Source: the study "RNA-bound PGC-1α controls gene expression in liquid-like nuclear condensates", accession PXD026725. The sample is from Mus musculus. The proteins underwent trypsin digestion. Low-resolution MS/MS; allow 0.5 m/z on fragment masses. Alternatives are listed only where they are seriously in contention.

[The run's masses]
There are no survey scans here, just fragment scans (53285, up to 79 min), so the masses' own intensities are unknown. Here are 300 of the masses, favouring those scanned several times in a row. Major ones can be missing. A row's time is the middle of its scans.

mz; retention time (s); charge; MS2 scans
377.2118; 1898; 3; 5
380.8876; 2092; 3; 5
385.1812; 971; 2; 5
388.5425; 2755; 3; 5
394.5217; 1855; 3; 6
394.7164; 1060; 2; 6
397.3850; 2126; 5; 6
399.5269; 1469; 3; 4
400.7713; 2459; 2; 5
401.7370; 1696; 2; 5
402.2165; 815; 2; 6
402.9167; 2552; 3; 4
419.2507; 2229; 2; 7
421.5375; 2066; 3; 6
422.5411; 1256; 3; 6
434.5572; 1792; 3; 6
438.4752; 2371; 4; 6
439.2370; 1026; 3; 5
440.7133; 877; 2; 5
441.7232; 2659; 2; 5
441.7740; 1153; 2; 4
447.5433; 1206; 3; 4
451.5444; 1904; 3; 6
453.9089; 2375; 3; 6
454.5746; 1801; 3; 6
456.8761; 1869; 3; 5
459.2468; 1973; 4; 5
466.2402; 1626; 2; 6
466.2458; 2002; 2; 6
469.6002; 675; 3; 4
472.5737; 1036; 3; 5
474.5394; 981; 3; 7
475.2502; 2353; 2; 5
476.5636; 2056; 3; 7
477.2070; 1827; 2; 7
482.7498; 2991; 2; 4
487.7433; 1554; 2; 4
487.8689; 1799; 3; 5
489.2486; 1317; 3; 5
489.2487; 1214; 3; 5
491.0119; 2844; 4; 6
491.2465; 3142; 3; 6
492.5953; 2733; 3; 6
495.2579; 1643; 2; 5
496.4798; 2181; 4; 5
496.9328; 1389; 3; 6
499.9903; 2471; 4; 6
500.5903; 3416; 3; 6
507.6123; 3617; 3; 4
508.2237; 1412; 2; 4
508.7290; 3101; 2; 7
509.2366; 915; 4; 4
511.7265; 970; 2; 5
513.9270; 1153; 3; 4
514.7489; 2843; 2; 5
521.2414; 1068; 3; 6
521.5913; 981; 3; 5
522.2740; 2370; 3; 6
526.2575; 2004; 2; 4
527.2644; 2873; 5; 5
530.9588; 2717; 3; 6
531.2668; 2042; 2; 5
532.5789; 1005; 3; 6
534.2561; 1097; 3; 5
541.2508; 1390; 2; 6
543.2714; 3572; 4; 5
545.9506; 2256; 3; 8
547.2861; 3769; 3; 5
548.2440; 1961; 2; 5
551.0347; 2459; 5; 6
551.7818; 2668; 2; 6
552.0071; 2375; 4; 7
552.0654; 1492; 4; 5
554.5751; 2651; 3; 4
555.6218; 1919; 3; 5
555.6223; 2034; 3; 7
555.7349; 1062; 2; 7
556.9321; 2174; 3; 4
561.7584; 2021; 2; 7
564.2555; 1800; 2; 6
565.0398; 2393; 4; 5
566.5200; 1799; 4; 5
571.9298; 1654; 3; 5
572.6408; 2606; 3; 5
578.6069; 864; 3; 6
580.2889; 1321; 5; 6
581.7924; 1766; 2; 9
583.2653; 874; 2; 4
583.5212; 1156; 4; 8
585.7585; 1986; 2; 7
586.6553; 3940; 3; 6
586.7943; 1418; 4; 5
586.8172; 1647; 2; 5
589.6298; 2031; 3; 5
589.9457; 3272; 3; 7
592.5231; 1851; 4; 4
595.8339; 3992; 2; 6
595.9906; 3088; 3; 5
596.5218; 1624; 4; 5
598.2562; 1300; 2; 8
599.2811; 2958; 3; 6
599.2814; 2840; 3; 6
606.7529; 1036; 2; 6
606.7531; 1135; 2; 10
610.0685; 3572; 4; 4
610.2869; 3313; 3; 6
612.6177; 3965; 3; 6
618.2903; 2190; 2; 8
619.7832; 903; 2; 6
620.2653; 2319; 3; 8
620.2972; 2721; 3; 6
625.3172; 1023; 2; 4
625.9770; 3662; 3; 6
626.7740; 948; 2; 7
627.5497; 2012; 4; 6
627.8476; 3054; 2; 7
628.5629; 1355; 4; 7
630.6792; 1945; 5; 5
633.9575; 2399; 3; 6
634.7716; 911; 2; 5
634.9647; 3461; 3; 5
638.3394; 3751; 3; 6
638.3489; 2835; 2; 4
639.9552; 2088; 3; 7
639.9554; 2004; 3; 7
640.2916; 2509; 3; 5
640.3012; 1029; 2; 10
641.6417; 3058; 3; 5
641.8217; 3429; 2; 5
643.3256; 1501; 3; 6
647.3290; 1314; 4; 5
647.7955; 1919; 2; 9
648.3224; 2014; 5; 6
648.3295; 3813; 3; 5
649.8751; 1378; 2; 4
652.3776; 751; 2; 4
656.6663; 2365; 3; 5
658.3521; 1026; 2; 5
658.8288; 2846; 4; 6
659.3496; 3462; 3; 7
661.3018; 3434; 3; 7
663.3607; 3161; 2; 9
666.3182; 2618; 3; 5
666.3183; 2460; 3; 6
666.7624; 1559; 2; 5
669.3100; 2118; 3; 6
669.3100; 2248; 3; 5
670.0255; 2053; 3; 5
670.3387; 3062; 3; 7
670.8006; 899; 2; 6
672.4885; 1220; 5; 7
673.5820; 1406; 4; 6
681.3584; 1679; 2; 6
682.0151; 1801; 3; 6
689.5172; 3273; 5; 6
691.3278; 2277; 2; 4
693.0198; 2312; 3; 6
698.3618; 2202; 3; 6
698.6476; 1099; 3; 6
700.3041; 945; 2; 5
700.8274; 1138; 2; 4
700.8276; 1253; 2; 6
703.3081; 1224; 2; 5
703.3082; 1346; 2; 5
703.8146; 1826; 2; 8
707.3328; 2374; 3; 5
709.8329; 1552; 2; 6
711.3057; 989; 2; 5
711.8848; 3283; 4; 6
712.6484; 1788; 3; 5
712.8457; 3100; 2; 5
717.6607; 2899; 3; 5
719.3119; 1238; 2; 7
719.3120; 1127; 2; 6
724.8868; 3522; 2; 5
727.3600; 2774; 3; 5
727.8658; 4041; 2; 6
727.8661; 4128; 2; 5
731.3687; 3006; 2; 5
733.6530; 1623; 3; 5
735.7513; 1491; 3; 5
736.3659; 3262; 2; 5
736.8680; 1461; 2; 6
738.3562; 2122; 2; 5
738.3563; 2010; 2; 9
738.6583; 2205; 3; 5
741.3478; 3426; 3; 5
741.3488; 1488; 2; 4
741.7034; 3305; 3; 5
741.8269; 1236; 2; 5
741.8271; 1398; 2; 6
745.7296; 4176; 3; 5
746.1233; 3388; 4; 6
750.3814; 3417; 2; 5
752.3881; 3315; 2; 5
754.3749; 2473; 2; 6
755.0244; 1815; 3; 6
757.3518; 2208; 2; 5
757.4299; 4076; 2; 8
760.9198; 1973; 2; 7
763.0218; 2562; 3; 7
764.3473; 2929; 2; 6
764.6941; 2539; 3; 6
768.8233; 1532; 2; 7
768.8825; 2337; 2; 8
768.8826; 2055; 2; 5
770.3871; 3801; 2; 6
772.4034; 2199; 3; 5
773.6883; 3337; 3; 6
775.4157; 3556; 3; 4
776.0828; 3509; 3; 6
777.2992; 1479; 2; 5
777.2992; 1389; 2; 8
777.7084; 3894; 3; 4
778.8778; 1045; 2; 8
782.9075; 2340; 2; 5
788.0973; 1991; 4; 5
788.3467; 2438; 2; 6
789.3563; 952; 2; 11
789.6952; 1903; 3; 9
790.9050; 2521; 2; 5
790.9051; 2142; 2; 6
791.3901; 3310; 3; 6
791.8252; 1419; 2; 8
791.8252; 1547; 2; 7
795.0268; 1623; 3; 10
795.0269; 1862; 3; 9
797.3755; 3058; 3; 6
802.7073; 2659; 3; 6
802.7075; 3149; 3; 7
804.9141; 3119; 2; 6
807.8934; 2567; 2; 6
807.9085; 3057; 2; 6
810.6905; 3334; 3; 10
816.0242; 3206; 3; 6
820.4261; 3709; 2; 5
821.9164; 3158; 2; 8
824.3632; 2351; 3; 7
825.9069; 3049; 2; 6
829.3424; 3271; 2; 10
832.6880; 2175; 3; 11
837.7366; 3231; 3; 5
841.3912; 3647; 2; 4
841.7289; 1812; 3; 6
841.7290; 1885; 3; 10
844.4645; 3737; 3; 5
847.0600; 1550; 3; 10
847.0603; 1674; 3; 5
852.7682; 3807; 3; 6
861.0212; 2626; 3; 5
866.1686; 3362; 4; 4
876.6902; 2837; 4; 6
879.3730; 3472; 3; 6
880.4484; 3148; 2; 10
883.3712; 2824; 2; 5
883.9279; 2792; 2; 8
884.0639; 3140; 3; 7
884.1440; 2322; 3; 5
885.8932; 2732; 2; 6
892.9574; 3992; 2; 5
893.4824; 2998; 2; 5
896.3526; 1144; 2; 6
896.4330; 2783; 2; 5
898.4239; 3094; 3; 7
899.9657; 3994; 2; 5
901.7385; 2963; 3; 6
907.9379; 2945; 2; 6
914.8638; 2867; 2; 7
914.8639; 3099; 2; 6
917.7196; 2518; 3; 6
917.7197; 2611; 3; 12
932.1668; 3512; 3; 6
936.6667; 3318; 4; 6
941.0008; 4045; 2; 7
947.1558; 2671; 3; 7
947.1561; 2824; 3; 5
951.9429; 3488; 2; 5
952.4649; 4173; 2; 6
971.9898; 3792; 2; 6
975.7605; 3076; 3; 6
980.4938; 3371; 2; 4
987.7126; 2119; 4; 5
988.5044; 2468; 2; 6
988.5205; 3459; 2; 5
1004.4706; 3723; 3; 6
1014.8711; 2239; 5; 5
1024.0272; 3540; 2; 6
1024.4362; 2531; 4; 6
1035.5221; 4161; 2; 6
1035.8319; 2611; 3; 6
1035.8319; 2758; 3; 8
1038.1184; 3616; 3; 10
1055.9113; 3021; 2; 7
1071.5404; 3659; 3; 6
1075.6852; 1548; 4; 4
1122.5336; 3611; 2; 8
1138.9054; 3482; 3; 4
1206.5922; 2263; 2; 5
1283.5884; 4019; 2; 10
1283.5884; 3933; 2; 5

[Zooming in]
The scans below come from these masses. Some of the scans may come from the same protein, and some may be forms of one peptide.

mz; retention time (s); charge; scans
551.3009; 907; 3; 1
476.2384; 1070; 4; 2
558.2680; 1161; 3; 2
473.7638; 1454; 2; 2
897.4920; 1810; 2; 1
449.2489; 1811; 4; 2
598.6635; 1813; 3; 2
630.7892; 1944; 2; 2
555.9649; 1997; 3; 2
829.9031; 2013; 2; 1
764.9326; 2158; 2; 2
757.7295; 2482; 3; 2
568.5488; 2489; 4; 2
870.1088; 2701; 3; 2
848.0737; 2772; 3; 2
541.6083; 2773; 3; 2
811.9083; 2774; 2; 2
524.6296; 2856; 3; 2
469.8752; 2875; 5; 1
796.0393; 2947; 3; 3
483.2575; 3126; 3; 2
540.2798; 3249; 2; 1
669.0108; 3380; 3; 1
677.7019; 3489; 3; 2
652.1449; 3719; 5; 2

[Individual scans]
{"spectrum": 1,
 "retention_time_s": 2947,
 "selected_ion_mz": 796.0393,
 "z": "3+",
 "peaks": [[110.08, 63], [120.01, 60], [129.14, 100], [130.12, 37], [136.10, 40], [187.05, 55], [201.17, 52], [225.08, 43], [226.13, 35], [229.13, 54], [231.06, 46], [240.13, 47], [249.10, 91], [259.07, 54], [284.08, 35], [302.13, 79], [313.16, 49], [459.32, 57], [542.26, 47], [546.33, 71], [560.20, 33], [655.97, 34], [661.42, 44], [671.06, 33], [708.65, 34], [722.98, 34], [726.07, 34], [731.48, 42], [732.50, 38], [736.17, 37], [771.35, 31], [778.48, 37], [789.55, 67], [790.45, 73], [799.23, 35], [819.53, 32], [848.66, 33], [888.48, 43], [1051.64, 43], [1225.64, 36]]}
Ranking:
1) EFGEDLVEQNSSYVQDSPSKK - highly likely
Source protein: mRNA cap guanine-N(7) methyltransferase (Rnmt, Q9D0L8)
Marked peaks:
m/z 459.32: y4
m/z 546.33: y5
m/z 661.42: y6
m/z 789.55: y7
m/z 888.48: y8
m/z 1051.64: y9
m/z 1225.64: y11
m/z 848.66: y15^2
m/z 129.14: y1-H2O
m/z 249.10: a2
m/z 799.23: y14^2 or b14^2
m/z 120.01: imm. F
m/z 136.10: imm. Y

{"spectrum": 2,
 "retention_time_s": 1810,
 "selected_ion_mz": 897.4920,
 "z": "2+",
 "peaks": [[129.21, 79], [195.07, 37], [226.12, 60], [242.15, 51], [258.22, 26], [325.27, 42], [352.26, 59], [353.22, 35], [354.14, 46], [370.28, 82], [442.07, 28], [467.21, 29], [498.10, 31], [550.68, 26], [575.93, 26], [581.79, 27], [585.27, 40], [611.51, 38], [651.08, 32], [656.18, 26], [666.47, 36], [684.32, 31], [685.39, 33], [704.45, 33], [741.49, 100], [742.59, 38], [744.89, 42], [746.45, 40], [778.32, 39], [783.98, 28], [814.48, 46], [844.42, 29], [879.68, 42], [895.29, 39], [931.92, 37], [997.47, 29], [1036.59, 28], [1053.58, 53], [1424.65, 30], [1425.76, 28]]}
Ranking:
1) KLQPQDDEVPQKLQK - highly likely
Source protein: mRNA cap guanine-N(7) methyltransferase (Rnmt, Q9D0L8)
Marked peaks:
m/z 741.49: y6
m/z 1424.65: y12
m/z 242.15: b2
m/z 370.28: b3
m/z 467.21: b4
m/z 1053.58: b9
m/z 575.93: b10^2
m/z 129.21: y1-H2O
m/z 258.22: y2-NH3
m/z 352.26: b3-H2O
m/z 1036.59: b9-NH3
m/z 742.59: y6 13C
m/z 1425.76: y12 13C

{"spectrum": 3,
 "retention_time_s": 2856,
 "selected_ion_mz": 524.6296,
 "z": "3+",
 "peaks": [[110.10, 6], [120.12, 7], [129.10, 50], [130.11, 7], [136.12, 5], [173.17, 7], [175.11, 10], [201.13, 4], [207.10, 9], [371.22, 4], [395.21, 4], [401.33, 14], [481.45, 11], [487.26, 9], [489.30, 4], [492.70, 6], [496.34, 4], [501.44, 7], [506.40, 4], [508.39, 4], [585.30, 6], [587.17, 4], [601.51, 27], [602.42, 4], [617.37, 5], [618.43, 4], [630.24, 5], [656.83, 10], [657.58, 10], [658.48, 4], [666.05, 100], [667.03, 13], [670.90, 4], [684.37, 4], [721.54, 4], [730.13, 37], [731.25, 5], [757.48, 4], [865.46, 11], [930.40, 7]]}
Ranking:
1) LKEAEREVTDLLR - almost certain
Source protein: Laminin subunit gamma-1 (Lamc1, P02468)
Marked peaks:
m/z 175.11: y1
m/z 401.33: y3
m/z 201.13: y3^2
m/z 617.37: y5
m/z 501.44: y8^2
m/z 601.51: y10^2
m/z 666.05: y11^2
m/z 730.13: y12^2
m/z 487.26: y12^3
m/z 371.22: b3
m/z 656.83: y11-H2O^2

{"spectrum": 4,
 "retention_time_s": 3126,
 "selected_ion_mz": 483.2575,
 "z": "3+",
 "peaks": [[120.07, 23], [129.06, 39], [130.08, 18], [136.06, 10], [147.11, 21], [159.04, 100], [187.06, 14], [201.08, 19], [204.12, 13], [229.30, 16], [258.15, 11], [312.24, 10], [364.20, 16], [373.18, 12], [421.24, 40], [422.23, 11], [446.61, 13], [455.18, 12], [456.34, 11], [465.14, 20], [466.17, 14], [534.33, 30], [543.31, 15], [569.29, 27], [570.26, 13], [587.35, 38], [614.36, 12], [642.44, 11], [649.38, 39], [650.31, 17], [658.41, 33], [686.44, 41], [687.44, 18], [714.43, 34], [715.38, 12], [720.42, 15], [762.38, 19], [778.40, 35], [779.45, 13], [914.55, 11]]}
Ranking:
1) TRDITVLDLGC[Carbamidomethyl]GK - almost certain
Source protein: mRNA cap guanine-N(7) methyltransferase (Rnmt, Q9D0L8)
Marked peaks:
m/z 147.11: y1
m/z 204.12: y2
m/z 364.20: y3
m/z 421.24: y4
m/z 534.33: y5
m/z 649.38: y6
m/z 762.38: y7
m/z 258.15: b2
m/z 373.18: b3
m/z 587.35: b5
m/z 686.44: b6
m/z 914.55: b8
m/z 129.06: y1-H2O
m/z 569.29: b5-H2O
m/z 642.44: b12-H2O^2
m/z 187.06: b3^2 or y2-NH3
m/z 422.23: y4 13C
m/z 570.26: b5-H2O 13C
m/z 650.31: y6 13C
m/z 687.44: b6 13C

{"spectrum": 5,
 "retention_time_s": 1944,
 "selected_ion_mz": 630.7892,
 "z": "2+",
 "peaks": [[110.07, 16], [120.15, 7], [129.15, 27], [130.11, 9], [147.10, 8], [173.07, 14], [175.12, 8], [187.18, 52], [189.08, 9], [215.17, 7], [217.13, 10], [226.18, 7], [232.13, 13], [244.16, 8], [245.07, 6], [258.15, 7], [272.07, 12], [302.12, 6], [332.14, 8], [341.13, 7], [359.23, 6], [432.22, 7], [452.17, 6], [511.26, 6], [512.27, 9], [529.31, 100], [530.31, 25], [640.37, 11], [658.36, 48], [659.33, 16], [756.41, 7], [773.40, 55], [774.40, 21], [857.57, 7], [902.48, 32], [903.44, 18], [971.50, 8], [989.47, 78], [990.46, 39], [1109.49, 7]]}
Ranking:
1) GDVSEDEPSLGR - almost certain
Source protein: mRNA cap guanine-N(7) methyltransferase (Rnmt, Q9D0L8)
Marked peaks:
m/z 175.12: y1
m/z 232.13: y2
m/z 432.22: y4
m/z 529.31: y5
m/z 658.36: y6
m/z 773.40: y7
m/z 902.48: y8
m/z 452.17: y8^2
m/z 989.47: y9
m/z 173.07: b2
m/z 272.07: b3
m/z 359.23: b4
m/z 215.17: y2-NH3
m/z 511.26: y5-H2O
m/z 512.27: y5-NH3
m/z 640.37: y6-H2O
m/z 756.41: y7-NH3
m/z 971.50: y9-H2O
m/z 341.13: b4-H2O
m/z 244.16: a3
m/z 530.31: y5 13C
m/z 659.33: y6 13C
m/z 774.40: y7 13C
m/z 903.44: y8 13C
m/z 990.46: y9 13C

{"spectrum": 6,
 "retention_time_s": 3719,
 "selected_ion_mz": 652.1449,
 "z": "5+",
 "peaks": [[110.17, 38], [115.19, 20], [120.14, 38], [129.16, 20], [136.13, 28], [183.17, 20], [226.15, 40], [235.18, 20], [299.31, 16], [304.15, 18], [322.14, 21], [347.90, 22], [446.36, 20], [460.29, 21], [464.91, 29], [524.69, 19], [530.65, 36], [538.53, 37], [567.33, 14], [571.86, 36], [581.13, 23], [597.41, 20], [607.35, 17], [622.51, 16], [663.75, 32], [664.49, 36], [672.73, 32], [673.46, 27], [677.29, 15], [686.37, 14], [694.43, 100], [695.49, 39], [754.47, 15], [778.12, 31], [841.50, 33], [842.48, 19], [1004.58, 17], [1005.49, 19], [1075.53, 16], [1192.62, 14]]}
Ranking:
1) SPHPTSALHFPATPILPQTASTYFPHTAIR - almost certain
Source protein: Nuclear factor 1 C-type (Nfic, P70255)
Marked peaks:
m/z 460.29: y4
m/z 597.41: y5
m/z 299.31: y5^2
m/z 694.43: y6
m/z 347.90: y6^2
m/z 841.50: y7
m/z 1004.58: y8
m/z 1192.62: y10
m/z 322.14: b3
m/z 607.35: b6
m/z 464.91: b9^2
m/z 1075.53: b10
m/z 538.53: b10^2
m/z 622.51: b12^2
m/z 778.12: b15^2
m/z 304.15: b3-H2O or b6^2
m/z 110.17: imm. H
m/z 120.14: imm. F
m/z 136.13: imm. Y
m/z 695.49: y6 13C
m/z 842.48: y7 13C

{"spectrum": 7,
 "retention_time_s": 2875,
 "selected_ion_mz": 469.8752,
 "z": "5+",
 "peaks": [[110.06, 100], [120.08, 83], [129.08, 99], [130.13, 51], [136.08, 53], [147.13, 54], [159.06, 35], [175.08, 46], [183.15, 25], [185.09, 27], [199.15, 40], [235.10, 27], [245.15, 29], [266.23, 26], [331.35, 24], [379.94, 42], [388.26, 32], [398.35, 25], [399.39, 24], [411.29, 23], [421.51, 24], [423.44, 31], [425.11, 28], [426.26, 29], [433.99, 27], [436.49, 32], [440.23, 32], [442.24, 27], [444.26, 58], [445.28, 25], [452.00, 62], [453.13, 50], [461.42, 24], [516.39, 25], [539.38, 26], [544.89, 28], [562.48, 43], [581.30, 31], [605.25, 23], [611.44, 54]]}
Ranking:
1) LLHKYPFILPHQQVDKGAIK - highly likely
Source protein: Malignant T-cell-amplified sequence 1 (Mcts1, Q9DB27) (or a close relative)
Marked peaks:
m/z 147.13: y1
m/z 331.35: y3
m/z 388.26: y4
m/z 516.39: y5
m/z 562.48: y10^2
m/z 129.08: y1-H2O
m/z 199.15: a2
m/z 110.06: imm. H
m/z 120.08: imm. F
m/z 136.08: imm. Y

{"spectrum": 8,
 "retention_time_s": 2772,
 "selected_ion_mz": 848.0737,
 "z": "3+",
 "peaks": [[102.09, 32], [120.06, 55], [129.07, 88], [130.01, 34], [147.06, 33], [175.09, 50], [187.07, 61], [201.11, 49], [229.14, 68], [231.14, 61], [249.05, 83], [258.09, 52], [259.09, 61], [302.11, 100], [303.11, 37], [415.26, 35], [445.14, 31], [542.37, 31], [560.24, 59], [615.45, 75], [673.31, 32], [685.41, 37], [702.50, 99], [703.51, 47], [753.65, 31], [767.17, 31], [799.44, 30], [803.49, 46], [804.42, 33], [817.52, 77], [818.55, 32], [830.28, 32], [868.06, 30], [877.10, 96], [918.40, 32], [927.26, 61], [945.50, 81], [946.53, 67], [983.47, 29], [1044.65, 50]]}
Relative to scan 1, the neutral mass is about 156.10 Da heavier. Moved by the same mass: scan 1's y4 to 615.45 (y5 here), y5 to 702.50 (y6 here), y6 to 817.52 (y7 here), y7 to 945.50 (y8 here), y8 to 1044.65 (y9 here).
Ranking:
1) EFGEDLVEQNSSYVQDSPSKKR - highly likely
Source protein: mRNA cap guanine-N(7) methyltransferase (Rnmt, Q9D0L8)
Marked peaks:
m/z 175.09: y1
m/z 615.45: y5
m/z 702.50: y6
m/z 817.52: y7
m/z 945.50: y8
m/z 1044.65: y9
m/z 877.10: y15^2
m/z 983.47: y17^2
m/z 868.06: y15-H2O^2
m/z 560.24: b5-H2O
m/z 673.31: b6-H2O
m/z 102.09: a1
m/z 799.44: b14^2 or y7-H2O
m/z 120.06: imm. F
m/z 703.51: y6 13C
m/z 818.55: y7 13C

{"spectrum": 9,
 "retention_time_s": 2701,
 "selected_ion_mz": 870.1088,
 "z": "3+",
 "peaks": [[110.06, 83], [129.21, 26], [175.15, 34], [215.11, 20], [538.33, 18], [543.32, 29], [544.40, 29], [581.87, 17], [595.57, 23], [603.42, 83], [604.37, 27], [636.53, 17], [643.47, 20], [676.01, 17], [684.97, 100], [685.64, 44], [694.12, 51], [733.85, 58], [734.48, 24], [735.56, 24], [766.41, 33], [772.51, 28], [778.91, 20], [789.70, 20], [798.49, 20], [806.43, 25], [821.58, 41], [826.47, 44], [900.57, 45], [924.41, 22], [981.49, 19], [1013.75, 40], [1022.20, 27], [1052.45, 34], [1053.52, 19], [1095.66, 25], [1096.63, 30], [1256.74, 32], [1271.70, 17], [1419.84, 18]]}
Ranking:
1) LEEGHSSAVAAHYNELQEVGLAKR - almost certain
Source protein: mRNA cap guanine-N(7) methyltransferase (Rnmt, Q9D0L8)
Marked peaks:
m/z 175.15: y1
m/z 544.40: y5
m/z 643.47: y6
m/z 772.51: y7
m/z 900.57: y8
m/z 1013.75: y9
m/z 1256.74: y11
m/z 1419.84: y12
m/z 778.91: y13^2
m/z 543.32: y14^3
m/z 1022.20: y19^2
m/z 981.49: b10
m/z 1052.45: b11
m/z 595.57: b12^2
m/z 733.85: b14^2
m/z 798.49: b15^2
m/z 538.33: a5
m/z 215.11: a2 or b4^2
m/z 789.70: y22^3 or b15-H2O^2
m/z 110.06: imm. H
m/z 1053.52: b11 13C

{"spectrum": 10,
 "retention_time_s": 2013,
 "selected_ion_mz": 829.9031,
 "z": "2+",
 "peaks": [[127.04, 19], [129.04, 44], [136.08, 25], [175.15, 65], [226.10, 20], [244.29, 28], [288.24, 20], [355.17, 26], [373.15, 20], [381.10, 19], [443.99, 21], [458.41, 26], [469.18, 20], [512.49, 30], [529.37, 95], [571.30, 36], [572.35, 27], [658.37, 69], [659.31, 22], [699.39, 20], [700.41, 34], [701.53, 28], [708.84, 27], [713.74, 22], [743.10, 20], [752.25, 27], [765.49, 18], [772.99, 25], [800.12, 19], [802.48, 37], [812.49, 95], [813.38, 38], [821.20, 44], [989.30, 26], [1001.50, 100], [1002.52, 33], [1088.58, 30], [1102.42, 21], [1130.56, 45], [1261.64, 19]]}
Compared with scan 5, the neutral mass is about 398.23 Da heavier. The peaks in common include scan 5's y1, y5 and y6. Moved by the same mass: scan 5's b2 to 571.30 (b5 here).
Ranking:
1) LERGDVSEDEPSLGR - almost certain
Source protein: mRNA cap guanine-N(7) methyltransferase (Rnmt, Q9D0L8)
Marked peaks:
m/z 175.15: y1
m/z 529.37: y5
m/z 658.37: y6
m/z 1088.58: y10
m/z 708.84: y13^2
m/z 571.30: b5
m/z 443.99: b8^2
m/z 1001.50: b9
m/z 1130.56: b10
m/z 743.10: b14^2
m/z 226.10: b2-NH3
m/z 381.10: b3-H2O
m/z 821.20: p-H2O^2
m/z 659.31: y6 13C
m/z 1002.52: b9 13C

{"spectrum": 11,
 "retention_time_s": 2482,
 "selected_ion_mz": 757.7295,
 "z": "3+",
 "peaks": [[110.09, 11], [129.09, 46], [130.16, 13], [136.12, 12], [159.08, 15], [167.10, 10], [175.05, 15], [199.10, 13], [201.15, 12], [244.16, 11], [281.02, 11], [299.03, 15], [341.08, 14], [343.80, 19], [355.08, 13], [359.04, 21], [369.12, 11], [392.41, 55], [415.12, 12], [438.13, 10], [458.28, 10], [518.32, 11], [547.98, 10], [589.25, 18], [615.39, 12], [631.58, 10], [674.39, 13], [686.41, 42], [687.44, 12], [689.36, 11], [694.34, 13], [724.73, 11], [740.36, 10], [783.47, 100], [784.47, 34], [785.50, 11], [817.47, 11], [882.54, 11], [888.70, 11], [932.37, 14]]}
Ranking:
1) LSSQLSEEKWNSVPPASAGKR - highly likely
Source protein: Protein LYRIC (Mtdh, Q80WJ7)
Marked peaks:
m/z 175.05: y1
m/z 518.32: y5
m/z 589.25: y6
m/z 686.41: y7
m/z 343.80: y7^2
m/z 783.47: y8
m/z 392.41: y8^2
m/z 882.54: y9
m/z 201.15: b2
m/z 159.08: imm. W
m/z 687.44: y7 13C
m/z 784.47: y8 13C

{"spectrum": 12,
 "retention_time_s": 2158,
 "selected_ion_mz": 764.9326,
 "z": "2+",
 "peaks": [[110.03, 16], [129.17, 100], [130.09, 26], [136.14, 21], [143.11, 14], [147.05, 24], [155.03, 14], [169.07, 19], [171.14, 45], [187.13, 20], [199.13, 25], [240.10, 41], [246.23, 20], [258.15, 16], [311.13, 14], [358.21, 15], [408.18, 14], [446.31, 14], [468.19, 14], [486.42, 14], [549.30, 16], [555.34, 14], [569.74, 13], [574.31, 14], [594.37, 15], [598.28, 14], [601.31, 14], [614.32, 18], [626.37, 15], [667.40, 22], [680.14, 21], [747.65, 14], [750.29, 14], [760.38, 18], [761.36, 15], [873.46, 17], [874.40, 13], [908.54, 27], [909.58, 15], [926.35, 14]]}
Ranking:
1) AVKDELLGEKAEVK - almost certain
Source protein: Nuclear factor 1 C-type (Nfic, P70255)
Marked peaks:
m/z 147.05: y1
m/z 246.23: y2
m/z 446.31: y4
m/z 574.31: y5
m/z 760.38: y7
m/z 873.46: y8
m/z 680.14: y12^2
m/z 171.14: b2
m/z 129.17: y1-H2O
m/z 358.21: y3-NH3
m/z 143.11: a2

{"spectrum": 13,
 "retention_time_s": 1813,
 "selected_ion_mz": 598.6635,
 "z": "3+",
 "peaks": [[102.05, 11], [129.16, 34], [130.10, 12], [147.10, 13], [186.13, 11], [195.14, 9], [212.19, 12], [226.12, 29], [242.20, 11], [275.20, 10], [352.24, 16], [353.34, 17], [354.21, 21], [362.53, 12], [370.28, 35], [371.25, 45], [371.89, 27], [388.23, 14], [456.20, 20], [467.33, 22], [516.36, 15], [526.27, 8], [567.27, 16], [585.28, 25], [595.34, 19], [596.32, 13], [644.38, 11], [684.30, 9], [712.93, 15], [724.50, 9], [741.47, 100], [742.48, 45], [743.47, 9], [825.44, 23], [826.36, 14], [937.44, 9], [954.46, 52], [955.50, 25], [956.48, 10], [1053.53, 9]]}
Same neutral mass as scan 2, at another charge and at about the same time. Shared peaks include that scan's b2, b3, b4, b9 and y6.
Ranking:
1) KLQPQDDEVPQKLQK - almost certain
Source protein: mRNA cap guanine-N(7) methyltransferase (Rnmt, Q9D0L8)
Marked peaks:
m/z 147.10: y1
m/z 275.20: y2
m/z 388.23: y3
m/z 516.36: y4
m/z 644.38: y5
m/z 741.47: y6
m/z 712.93: y12^2
m/z 242.20: b2
m/z 370.28: b3
m/z 467.33: b4
m/z 595.34: b5
m/z 825.44: b7
m/z 954.46: b8
m/z 1053.53: b9
m/z 129.16: y1-H2O
m/z 724.50: y6-NH3
m/z 352.24: b3-H2O
m/z 937.44: b8-NH3
m/z 371.25: y6^2 or y3-NH3
m/z 742.48: y6 13C
m/z 826.36: b7 13C
m/z 955.50: b8 13C

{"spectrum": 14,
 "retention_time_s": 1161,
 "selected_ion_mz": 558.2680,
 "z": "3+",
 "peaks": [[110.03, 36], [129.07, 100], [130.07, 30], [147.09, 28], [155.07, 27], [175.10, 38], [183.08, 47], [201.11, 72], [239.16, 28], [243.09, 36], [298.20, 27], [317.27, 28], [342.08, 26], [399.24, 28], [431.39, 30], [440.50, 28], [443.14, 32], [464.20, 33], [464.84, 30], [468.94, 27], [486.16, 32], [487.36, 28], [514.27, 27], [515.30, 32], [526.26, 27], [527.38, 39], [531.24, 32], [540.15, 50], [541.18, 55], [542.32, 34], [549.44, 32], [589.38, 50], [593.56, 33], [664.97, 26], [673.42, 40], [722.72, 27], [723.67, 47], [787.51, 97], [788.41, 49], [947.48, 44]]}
Ranking:
1) EVVC[Carbamidomethyl]THC[Carbamidomethyl]PTGTAGKR - almost certain
Source protein: Laminin subunit gamma-1 (Lamc1, P02468)
Marked peaks:
m/z 175.10: y1
m/z 431.39: y4
m/z 589.38: y6
m/z 787.51: y8
m/z 947.48: y9
m/z 593.56: y11^2
m/z 673.42: y12^2
m/z 722.72: y13^2
m/z 514.27: y5-H2O
m/z 201.11: a2
m/z 515.30: y14^3 or y5-NH3
m/z 110.03: imm. H
m/z 788.41: y8 13C

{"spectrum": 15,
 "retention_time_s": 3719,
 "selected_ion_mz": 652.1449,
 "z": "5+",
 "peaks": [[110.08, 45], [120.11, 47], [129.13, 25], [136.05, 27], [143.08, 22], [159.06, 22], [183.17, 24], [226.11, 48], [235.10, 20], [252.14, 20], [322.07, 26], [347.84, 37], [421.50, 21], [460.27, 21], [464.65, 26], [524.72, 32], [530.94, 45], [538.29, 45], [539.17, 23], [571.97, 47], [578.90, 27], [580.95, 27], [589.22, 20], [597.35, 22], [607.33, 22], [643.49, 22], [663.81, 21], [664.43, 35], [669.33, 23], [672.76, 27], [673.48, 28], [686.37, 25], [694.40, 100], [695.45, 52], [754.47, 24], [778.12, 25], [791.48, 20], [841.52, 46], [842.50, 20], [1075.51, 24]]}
Same precursor as scan 6 and at about the same time. Shared peaks include that scan's b10, b10^2, b15^2, y4, y5, y6, y6^2 and y7.
Ranking:
1) SPHPTSALHFPATPILPQTASTYFPHTAIR - highly likely
Source protein: Nuclear factor 1 C-type (Nfic, P70255)
Marked peaks:
m/z 460.27: y4
m/z 597.35: y5
m/z 694.40: y6
m/z 347.84: y6^2
m/z 841.52: y7
m/z 421.50: y7^2
m/z 322.07: b3
m/z 607.33: b6
m/z 791.48: b8
m/z 464.65: b9^2
m/z 1075.51: b10
m/z 538.29: b10^2
m/z 672.76: b13^2
m/z 778.12: b15^2
m/z 589.22: b6-H2O or b17^3
m/z 110.08: imm. H
m/z 120.11: imm. F
m/z 136.05: imm. Y
m/z 695.45: y6 13C
m/z 842.50: y7 13C

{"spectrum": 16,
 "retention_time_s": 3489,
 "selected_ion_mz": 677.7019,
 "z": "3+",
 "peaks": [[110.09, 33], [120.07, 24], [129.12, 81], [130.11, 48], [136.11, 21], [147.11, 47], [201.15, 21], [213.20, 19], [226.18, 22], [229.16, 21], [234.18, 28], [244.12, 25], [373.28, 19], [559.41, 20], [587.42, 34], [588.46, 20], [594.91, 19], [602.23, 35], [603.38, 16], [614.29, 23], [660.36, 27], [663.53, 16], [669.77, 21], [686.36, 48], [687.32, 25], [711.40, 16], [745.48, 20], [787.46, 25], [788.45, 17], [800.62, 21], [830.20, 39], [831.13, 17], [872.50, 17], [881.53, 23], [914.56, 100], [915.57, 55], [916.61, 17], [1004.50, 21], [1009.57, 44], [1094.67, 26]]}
Against scan 4, the neutral mass is about 583.33 Da heavier. Recurring here: that scan's b5, b6, b8 and y1. Moved by the same mass: scan 4's y2 to 787.46 (y8 here), y4 to 1004.50 (y10 here).
Ranking:
1) TRDITVLDLGC[Carbamidomethyl]GKGGDLLK - almost certain
Source protein: mRNA cap guanine-N(7) methyltransferase (Rnmt, Q9D0L8)
Marked peaks:
m/z 147.11: y1
m/z 373.28: y3
m/z 602.23: y6
m/z 787.46: y8
m/z 1004.50: y10
m/z 559.41: y11^2
m/z 587.42: b5
m/z 686.36: b6
m/z 914.56: b8
m/z 129.12: y1-H2O
m/z 1009.57: b9-H2O
m/z 614.29: b11-NH3^2 or b11-H2O^2
m/z 830.20: y16^2 or b16^2
m/z 603.38: y6 13C
m/z 687.32: b6 13C
m/z 915.57: b8 13C

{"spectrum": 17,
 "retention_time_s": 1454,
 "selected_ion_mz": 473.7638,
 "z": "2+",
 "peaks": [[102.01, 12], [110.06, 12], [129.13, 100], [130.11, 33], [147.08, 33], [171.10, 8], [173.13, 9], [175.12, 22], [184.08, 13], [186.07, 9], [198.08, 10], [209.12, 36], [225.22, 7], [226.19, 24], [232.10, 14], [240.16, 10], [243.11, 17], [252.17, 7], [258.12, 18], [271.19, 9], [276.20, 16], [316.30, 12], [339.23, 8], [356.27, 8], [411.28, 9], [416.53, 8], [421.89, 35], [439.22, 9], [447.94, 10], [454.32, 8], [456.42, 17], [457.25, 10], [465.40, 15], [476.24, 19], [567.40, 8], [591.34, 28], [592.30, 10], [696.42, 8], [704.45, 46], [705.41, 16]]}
Ranking:
1) NKLDSLEK - almost certain
Source protein: BAR/IMD domain-containing adapter protein 2-like 1 (Baiap2l1, Q9DBJ3)
Marked peaks:
m/z 147.08: y1
m/z 276.20: y2
m/z 476.24: y4
m/z 591.34: y5
m/z 704.45: y6
m/z 243.11: b2
m/z 356.27: b3
m/z 129.13: y1-H2O
m/z 258.12: y2-H2O
m/z 225.22: b2-H2O
m/z 226.19: b2-NH3
m/z 339.23: b3-NH3
m/z 454.32: b4-NH3
m/z 592.30: y5 13C
m/z 705.41: y6 13C

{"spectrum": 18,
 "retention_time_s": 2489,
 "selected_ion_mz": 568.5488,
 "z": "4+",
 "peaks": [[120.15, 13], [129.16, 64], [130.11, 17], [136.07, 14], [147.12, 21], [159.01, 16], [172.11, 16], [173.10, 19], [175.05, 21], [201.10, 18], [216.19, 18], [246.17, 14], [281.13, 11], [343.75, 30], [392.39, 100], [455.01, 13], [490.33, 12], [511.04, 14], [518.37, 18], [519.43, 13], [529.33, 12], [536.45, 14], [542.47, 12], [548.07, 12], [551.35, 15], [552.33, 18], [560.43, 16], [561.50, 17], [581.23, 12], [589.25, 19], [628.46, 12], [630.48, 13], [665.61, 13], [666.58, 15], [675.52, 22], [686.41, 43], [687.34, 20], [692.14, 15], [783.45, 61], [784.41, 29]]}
The same neutral mass as scan 11, in a different charge state and at about the same time. Recurring here: that scan's b2, y1, y5, y6, y7, y7^2, y8 and y8^2.
Ranking:
1) LSSQLSEEKWNSVPPASAGKR - almost certain
Source protein: Protein LYRIC (Mtdh, Q80WJ7)
Marked peaks:
m/z 175.05: y1
m/z 216.19: y4^2
m/z 518.37: y5
m/z 589.25: y6
m/z 686.41: y7
m/z 343.75: y7^2
m/z 783.45: y8
m/z 392.39: y8^2
m/z 542.47: y11^2
m/z 201.10: b2
m/z 529.33: b5
m/z 173.10: a2
m/z 159.01: imm. W
m/z 687.34: y7 13C
m/z 784.41: y8 13C

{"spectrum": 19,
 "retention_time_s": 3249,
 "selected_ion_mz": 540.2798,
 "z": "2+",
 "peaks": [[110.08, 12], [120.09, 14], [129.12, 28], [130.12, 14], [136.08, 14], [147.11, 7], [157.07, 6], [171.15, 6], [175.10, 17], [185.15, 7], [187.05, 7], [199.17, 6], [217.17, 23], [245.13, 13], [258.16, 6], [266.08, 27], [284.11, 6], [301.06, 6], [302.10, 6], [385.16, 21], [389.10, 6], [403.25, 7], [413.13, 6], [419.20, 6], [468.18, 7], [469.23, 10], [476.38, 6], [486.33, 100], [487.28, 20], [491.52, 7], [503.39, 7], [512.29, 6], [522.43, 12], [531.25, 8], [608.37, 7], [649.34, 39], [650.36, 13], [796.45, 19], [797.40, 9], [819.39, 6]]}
Ranking:
1) EGPFYPTLR - almost certain
Source protein: Malignant T-cell-amplified sequence 1 (Mcts1, Q9DB27)
Marked peaks:
m/z 175.10: y1
m/z 389.10: y3
m/z 486.33: y4
m/z 649.34: y5
m/z 796.45: y6
m/z 187.05: b2
m/z 284.11: b3
m/z 157.07: y1-H2O
m/z 468.18: y4-H2O
m/z 469.23: y4-NH3
m/z 266.08: b3-H2O
m/z 413.13: b4-H2O
m/z 403.25: a4
m/z 531.25: p-H2O^2
m/z 120.09: imm. F
m/z 136.08: imm. Y
m/z 487.28: y4 13C
m/z 650.36: y5 13C
m/z 797.40: y6 13C

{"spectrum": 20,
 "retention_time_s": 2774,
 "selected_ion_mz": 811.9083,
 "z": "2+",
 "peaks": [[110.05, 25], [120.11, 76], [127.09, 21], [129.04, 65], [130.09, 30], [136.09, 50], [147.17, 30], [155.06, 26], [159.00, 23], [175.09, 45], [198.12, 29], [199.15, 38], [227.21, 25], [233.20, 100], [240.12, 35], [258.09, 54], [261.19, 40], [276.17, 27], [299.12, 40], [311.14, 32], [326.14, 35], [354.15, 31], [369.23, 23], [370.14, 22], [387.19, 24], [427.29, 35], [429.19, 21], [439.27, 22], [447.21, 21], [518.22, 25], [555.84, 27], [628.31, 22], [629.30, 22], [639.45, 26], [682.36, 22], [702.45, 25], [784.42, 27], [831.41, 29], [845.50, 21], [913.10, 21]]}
Ranking:
1) FIADGC[Carbamidomethyl]KEALLEEK - almost certain
Source protein: BAR/IMD domain-containing adapter protein 2-like 1 (Baiap2l1, Q9DBJ3)
Marked peaks:
m/z 147.17: y1
m/z 276.17: y2
m/z 518.22: y4
m/z 702.45: y6
m/z 831.41: y7
m/z 261.19: b2
m/z 447.21: b4
m/z 129.04: y1-H2O
m/z 387.19: y3-H2O
m/z 429.19: b4-H2O
m/z 233.20: a2

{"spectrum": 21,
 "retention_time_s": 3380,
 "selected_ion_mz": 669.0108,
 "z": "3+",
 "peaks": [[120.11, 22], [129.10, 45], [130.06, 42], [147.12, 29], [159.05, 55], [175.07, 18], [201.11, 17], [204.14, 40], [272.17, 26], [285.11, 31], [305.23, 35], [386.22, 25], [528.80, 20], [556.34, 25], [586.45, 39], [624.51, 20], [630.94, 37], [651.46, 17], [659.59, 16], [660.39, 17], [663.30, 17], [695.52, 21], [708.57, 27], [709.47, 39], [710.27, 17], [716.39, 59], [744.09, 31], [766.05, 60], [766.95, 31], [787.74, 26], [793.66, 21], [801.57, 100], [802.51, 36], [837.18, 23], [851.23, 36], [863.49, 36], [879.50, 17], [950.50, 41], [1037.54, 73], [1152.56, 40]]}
Ranking:
1) DIRPEC[Carbamidomethyl]REDFVLAVTGK - almost certain
Source protein: Nuclear factor 1 C-type (Nfic, P70255)
Marked peaks:
m/z 147.12: y1
m/z 204.14: y2
m/z 305.23: y3
m/z 630.94: y16^3
m/z 528.80: b8^2
m/z 586.45: b9^2
m/z 659.59: b10^2
m/z 709.47: b11^2
m/z 766.05: b12^2
m/z 801.57: b13^2
m/z 851.23: b14^2
m/z 129.10: y1-H2O
m/z 201.11: a2
m/z 386.22: b6^2 or y4-H2O
m/z 663.30: p-H2O^3
m/z 120.11: imm. F

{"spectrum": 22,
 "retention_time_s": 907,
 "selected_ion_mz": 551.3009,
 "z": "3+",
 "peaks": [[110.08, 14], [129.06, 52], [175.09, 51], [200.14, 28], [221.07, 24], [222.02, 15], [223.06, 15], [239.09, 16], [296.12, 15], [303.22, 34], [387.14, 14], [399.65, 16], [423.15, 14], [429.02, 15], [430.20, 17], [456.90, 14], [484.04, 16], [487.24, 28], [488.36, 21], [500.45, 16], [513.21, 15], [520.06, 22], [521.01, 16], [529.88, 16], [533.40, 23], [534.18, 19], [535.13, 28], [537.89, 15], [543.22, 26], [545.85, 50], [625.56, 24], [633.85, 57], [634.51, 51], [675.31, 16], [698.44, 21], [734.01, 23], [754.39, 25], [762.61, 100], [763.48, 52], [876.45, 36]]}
Ranking:
1) KGAEPASTRPAPGEKR - almost certain
Source protein: Zinc finger and SCAN domain-containing protein 21 (Zscan21, Q07231)
Marked peaks:
m/z 175.09: y1
m/z 303.22: y2
m/z 754.39: y7
m/z 633.85: y12^2
m/z 423.15: y12^3
m/z 698.44: y13^2
m/z 734.01: y14^2
m/z 762.61: y15^2
m/z 129.06: b3^2
m/z 675.31: b14^2
m/z 239.09: b3-H2O

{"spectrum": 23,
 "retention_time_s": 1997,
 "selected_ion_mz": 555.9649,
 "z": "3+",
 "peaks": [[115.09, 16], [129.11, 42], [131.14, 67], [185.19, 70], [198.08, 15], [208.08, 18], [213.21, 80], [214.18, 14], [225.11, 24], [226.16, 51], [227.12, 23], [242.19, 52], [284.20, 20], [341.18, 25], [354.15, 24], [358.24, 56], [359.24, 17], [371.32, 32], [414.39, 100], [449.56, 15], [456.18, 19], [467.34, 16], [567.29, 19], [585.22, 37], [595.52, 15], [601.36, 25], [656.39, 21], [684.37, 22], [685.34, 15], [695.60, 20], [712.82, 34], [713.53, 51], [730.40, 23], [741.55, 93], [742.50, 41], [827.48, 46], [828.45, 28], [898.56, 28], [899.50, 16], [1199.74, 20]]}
Compared with scan 13, the neutral mass is about 128.10 Da lighter. The peaks in common include scan 13's y6 and y12^2. Moved by the same mass: that scan's b3 to 242.19 (b2 here), b5 to 467.34 (b4 here).
Ranking:
1) LQPQDDEVPQKLQK - about even
Source protein: mRNA cap guanine-N(7) methyltransferase (Rnmt, Q9D0L8), if the peptide is right
Marked peaks:
m/z 741.55: y6
m/z 1199.74: y10
m/z 712.82: y12^2
m/z 242.19: b2
m/z 467.34: b4
m/z 129.11: y1-H2O
m/z 225.11: b2-NH3
m/z 371.32: y6^2 or y3-NH3
m/z 742.50: y6 13C

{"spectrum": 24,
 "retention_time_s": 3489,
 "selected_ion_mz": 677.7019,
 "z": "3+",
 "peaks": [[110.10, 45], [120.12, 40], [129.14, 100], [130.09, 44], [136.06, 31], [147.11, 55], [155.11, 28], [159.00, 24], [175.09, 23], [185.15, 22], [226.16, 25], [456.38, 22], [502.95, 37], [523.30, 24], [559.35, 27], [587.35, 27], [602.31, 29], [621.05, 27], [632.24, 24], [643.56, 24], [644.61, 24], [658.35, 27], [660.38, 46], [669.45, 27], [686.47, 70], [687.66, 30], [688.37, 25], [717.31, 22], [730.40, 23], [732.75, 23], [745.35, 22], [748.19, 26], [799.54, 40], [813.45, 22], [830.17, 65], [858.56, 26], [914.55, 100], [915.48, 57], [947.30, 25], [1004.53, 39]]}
Same precursor as scan 16 and at about the same time. Recurring here: scan 16's b5, b6, b8, y1, y6 and y10.
Ranking:
1) TRDITVLDLGC[Carbamidomethyl]GKGGDLLK - almost certain
Source protein: mRNA cap guanine-N(7) methyltransferase (Rnmt, Q9D0L8)
Marked peaks:
m/z 147.11: y1
m/z 602.31: y6
m/z 730.40: y7
m/z 1004.53: y10
m/z 502.95: y10^2
m/z 587.35: b5
m/z 686.47: b6
m/z 799.54: b7
m/z 914.55: b8
m/z 129.14: y1-H2O
m/z 669.45: b6-NH3
m/z 559.35: y11^2 or a5
m/z 830.17: y16^2 or b16^2
m/z 687.66: b6 13C
m/z 915.48: b8 13C

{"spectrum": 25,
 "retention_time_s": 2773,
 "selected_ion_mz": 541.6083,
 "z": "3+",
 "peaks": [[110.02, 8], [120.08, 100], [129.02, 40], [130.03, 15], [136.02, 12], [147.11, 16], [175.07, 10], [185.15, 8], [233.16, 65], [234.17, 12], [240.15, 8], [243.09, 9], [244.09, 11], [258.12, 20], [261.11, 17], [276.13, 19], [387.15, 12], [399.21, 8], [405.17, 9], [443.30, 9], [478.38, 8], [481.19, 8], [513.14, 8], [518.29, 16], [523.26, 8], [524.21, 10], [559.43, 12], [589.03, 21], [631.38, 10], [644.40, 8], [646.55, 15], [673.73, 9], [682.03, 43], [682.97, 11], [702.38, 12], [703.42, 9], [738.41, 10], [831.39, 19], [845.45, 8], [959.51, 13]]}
The same neutral mass as scan 20, at another charge and at about the same time. The peaks in common include scan 20's b2, y1, y2, y4, y6 and y7.
Ranking:
1) FIADGC[Carbamidomethyl]KEALLEEK - almost certain
Source protein: BAR/IMD domain-containing adapter protein 2-like 1 (Baiap2l1, Q9DBJ3)
Marked peaks:
m/z 147.11: y1
m/z 276.13: y2
m/z 405.17: y3
m/z 518.29: y4
m/z 631.38: y5
m/z 702.38: y6
m/z 831.39: y7
m/z 959.51: y8
m/z 589.03: y10^2
m/z 646.55: y11^2
m/z 682.03: y12^2
m/z 738.41: y13^2
m/z 261.11: b2
m/z 129.02: y1-H2O
m/z 258.12: y2-H2O
m/z 243.09: b2-H2O
m/z 233.16: a2
m/z 120.08: imm. F

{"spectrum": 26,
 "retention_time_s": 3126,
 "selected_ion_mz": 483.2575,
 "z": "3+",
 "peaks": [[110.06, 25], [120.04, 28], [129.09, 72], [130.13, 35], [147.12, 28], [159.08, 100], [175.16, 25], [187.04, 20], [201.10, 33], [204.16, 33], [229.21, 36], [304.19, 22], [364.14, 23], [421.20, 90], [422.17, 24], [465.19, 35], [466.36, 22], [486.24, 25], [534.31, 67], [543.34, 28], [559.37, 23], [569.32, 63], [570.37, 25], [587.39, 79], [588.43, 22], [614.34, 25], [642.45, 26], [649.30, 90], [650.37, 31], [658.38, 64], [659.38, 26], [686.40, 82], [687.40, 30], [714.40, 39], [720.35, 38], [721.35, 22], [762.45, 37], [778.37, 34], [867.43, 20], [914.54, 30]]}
The same precursor as scan 4 and at about the same time. Shared peaks include scan 4's b8, y1, y2, y3, y4, y5, y6 and y7.
Ranking:
1) TRDITVLDLGC[Carbamidomethyl]GK - almost certain
Source protein: mRNA cap guanine-N(7) methyltransferase (Rnmt, Q9D0L8)
Marked peaks:
m/z 147.12: y1
m/z 204.16: y2
m/z 364.14: y3
m/z 421.20: y4
m/z 534.31: y5
m/z 649.30: y6
m/z 762.45: y7
m/z 486.24: b4
m/z 587.39: b5
m/z 686.40: b6
m/z 914.54: b8
m/z 129.09: y1-H2O
m/z 569.32: b5-H2O
m/z 642.45: b12-H2O^2
m/z 559.37: a5
m/z 187.04: b3^2 or y2-NH3
m/z 422.17: y4 13C
m/z 570.37: b5-H2O 13C
m/z 588.43: b5 13C
m/z 650.37: y6 13C
m/z 687.40: b6 13C

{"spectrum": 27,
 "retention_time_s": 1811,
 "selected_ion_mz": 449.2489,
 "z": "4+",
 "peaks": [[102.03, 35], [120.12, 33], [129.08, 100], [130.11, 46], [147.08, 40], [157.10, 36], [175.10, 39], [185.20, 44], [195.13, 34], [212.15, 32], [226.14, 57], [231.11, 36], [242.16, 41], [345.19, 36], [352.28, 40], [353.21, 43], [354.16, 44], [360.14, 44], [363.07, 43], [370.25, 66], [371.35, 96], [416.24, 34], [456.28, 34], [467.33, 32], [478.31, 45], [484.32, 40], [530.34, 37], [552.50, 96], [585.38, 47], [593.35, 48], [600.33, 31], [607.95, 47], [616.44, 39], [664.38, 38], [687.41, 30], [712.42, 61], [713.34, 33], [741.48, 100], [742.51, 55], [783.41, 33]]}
The same neutral mass as scan 13, in a different charge state and at about the same time. Shared peaks include that scan's b2, b3, b4, y1 and y6.
Ranking:
1) KLQPQDDEVPQKLQK - almost certain
Source protein: mRNA cap guanine-N(7) methyltransferase (Rnmt, Q9D0L8)
Marked peaks:
m/z 147.08: y1
m/z 741.48: y6
m/z 600.33: y10^2
m/z 664.38: y11^2
m/z 242.16: b2
m/z 370.25: b3
m/z 467.33: b4
m/z 742.51: y6 13C

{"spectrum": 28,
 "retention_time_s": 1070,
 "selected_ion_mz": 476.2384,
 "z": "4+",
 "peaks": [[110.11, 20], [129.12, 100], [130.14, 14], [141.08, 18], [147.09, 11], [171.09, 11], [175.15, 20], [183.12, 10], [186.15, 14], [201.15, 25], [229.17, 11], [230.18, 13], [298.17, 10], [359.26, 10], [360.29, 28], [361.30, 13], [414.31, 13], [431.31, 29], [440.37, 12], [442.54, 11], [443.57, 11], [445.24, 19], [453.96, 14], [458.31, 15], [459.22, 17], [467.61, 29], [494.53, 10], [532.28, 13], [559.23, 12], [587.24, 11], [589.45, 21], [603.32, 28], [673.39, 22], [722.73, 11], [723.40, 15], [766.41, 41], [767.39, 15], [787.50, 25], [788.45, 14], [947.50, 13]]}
Relative to scan 14, the neutral mass is about 229.14 Da heavier. Recurring here: scan 14's y1, y4, y6, y8 and y9.
Ranking:
1) TKEVVC[Carbamidomethyl]THC[Carbamidomethyl]PTGTAGKR - almost certain
Source protein: Laminin subunit gamma-1 (Lamc1, P02468)
Marked peaks:
m/z 175.15: y1
m/z 360.29: y3
m/z 431.31: y4
m/z 532.28: y5
m/z 589.45: y6
m/z 787.50: y8
m/z 947.50: y9
m/z 230.18: b2
m/z 359.26: b3
m/z 458.31: b4
m/z 414.31: y4-NH3
m/z 440.37: b4-H2O
m/z 673.39: y12^2 or y7-NH3
m/z 110.11: imm. H
m/z 788.45: y8 13C

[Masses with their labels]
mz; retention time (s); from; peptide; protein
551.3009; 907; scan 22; KGAEPASTRPAPGEKR; Zscan21
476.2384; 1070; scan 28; TKEVVC[Carbamidomethyl]THC[Carbamidomethyl]PTGTAGKR; Lamc1
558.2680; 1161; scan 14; EVVC[Carbamidomethyl]THC[Carbamidomethyl]PTGTAGKR; Lamc1
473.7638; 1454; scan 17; NKLDSLEK; Baiap2l1
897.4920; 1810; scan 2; KLQPQDDEVPQKLQK; Rnmt
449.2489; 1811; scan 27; KLQPQDDEVPQKLQK; Rnmt
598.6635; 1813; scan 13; KLQPQDDEVPQKLQK; Rnmt
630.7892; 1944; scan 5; GDVSEDEPSLGR; Rnmt
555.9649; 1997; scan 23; LQPQDDEVPQKLQK (uncertain); Rnmt, if the peptide is right
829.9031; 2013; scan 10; LERGDVSEDEPSLGR; Rnmt
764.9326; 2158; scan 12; AVKDELLGEKAEVK; Nfic
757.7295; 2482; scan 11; LSSQLSEEKWNSVPPASAGKR; Mtdh
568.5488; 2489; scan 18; LSSQLSEEKWNSVPPASAGKR; Mtdh
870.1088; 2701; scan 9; LEEGHSSAVAAHYNELQEVGLAKR; Rnmt
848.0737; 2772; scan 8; EFGEDLVEQNSSYVQDSPSKKR; Rnmt
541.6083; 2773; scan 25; FIADGC[Carbamidomethyl]KEALLEEK; Baiap2l1
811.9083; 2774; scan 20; FIADGC[Carbamidomethyl]KEALLEEK; Baiap2l1
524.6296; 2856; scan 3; LKEAEREVTDLLR; Lamc1
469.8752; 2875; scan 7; LLHKYPFILPHQQVDKGAIK; Mcts1 (or a close relative)
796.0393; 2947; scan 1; EFGEDLVEQNSSYVQDSPSKK; Rnmt
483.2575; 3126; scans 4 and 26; TRDITVLDLGC[Carbamidomethyl]GK; Rnmt
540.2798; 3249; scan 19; EGPFYPTLR; Mcts1
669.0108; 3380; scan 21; DIRPEC[Carbamidomethyl]REDFVLAVTGK; Nfic
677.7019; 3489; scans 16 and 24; TRDITVLDLGC[Carbamidomethyl]GKGGDLLK; Rnmt
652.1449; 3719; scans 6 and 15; SPHPTSALHFPATPILPQTASTYFPHTAIR; Nfic

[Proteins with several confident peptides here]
- Scans 1, 2, 4, 5, 8, 9, 10, 13, 16, 24, 26 and 27: 8 peptides of mRNA cap guanine-N(7) methyltransferase (Rnmt, Q9D0L8). These scans cover residues 48-69, 94-108, 115-153 and 185-203 of its 465 residues. Scan 23 may belong here too.
- Scans 3, 14 and 28: 3 peptides of Laminin subunit gamma-1 (Lamc1, P02468). These scans cover residues 785-801 and 1073-1085 of its 1607 residues.
- Scans 6, 12, 15 and 21: 3 peptides of Nuclear factor 1 C-type (Nfic, P70255). These scans cover residues 56-69, 83-99 and 366-395 of its 439 residues.
- Scans 7 and 19: 2 peptides of Malignant T-cell-amplified sequence 1 (Mcts1, Q9DB27). These scans cover residues 75-103 of its 181 residues. 1 of the peptides could also come from a close relative.
- Scans 17, 20 and 25: 2 peptides of BAR/IMD domain-containing adapter protein 2-like 1 (Baiap2l1, Q9DBJ3). These scans cover residues 128-135 and 177-190 of its 514 residues.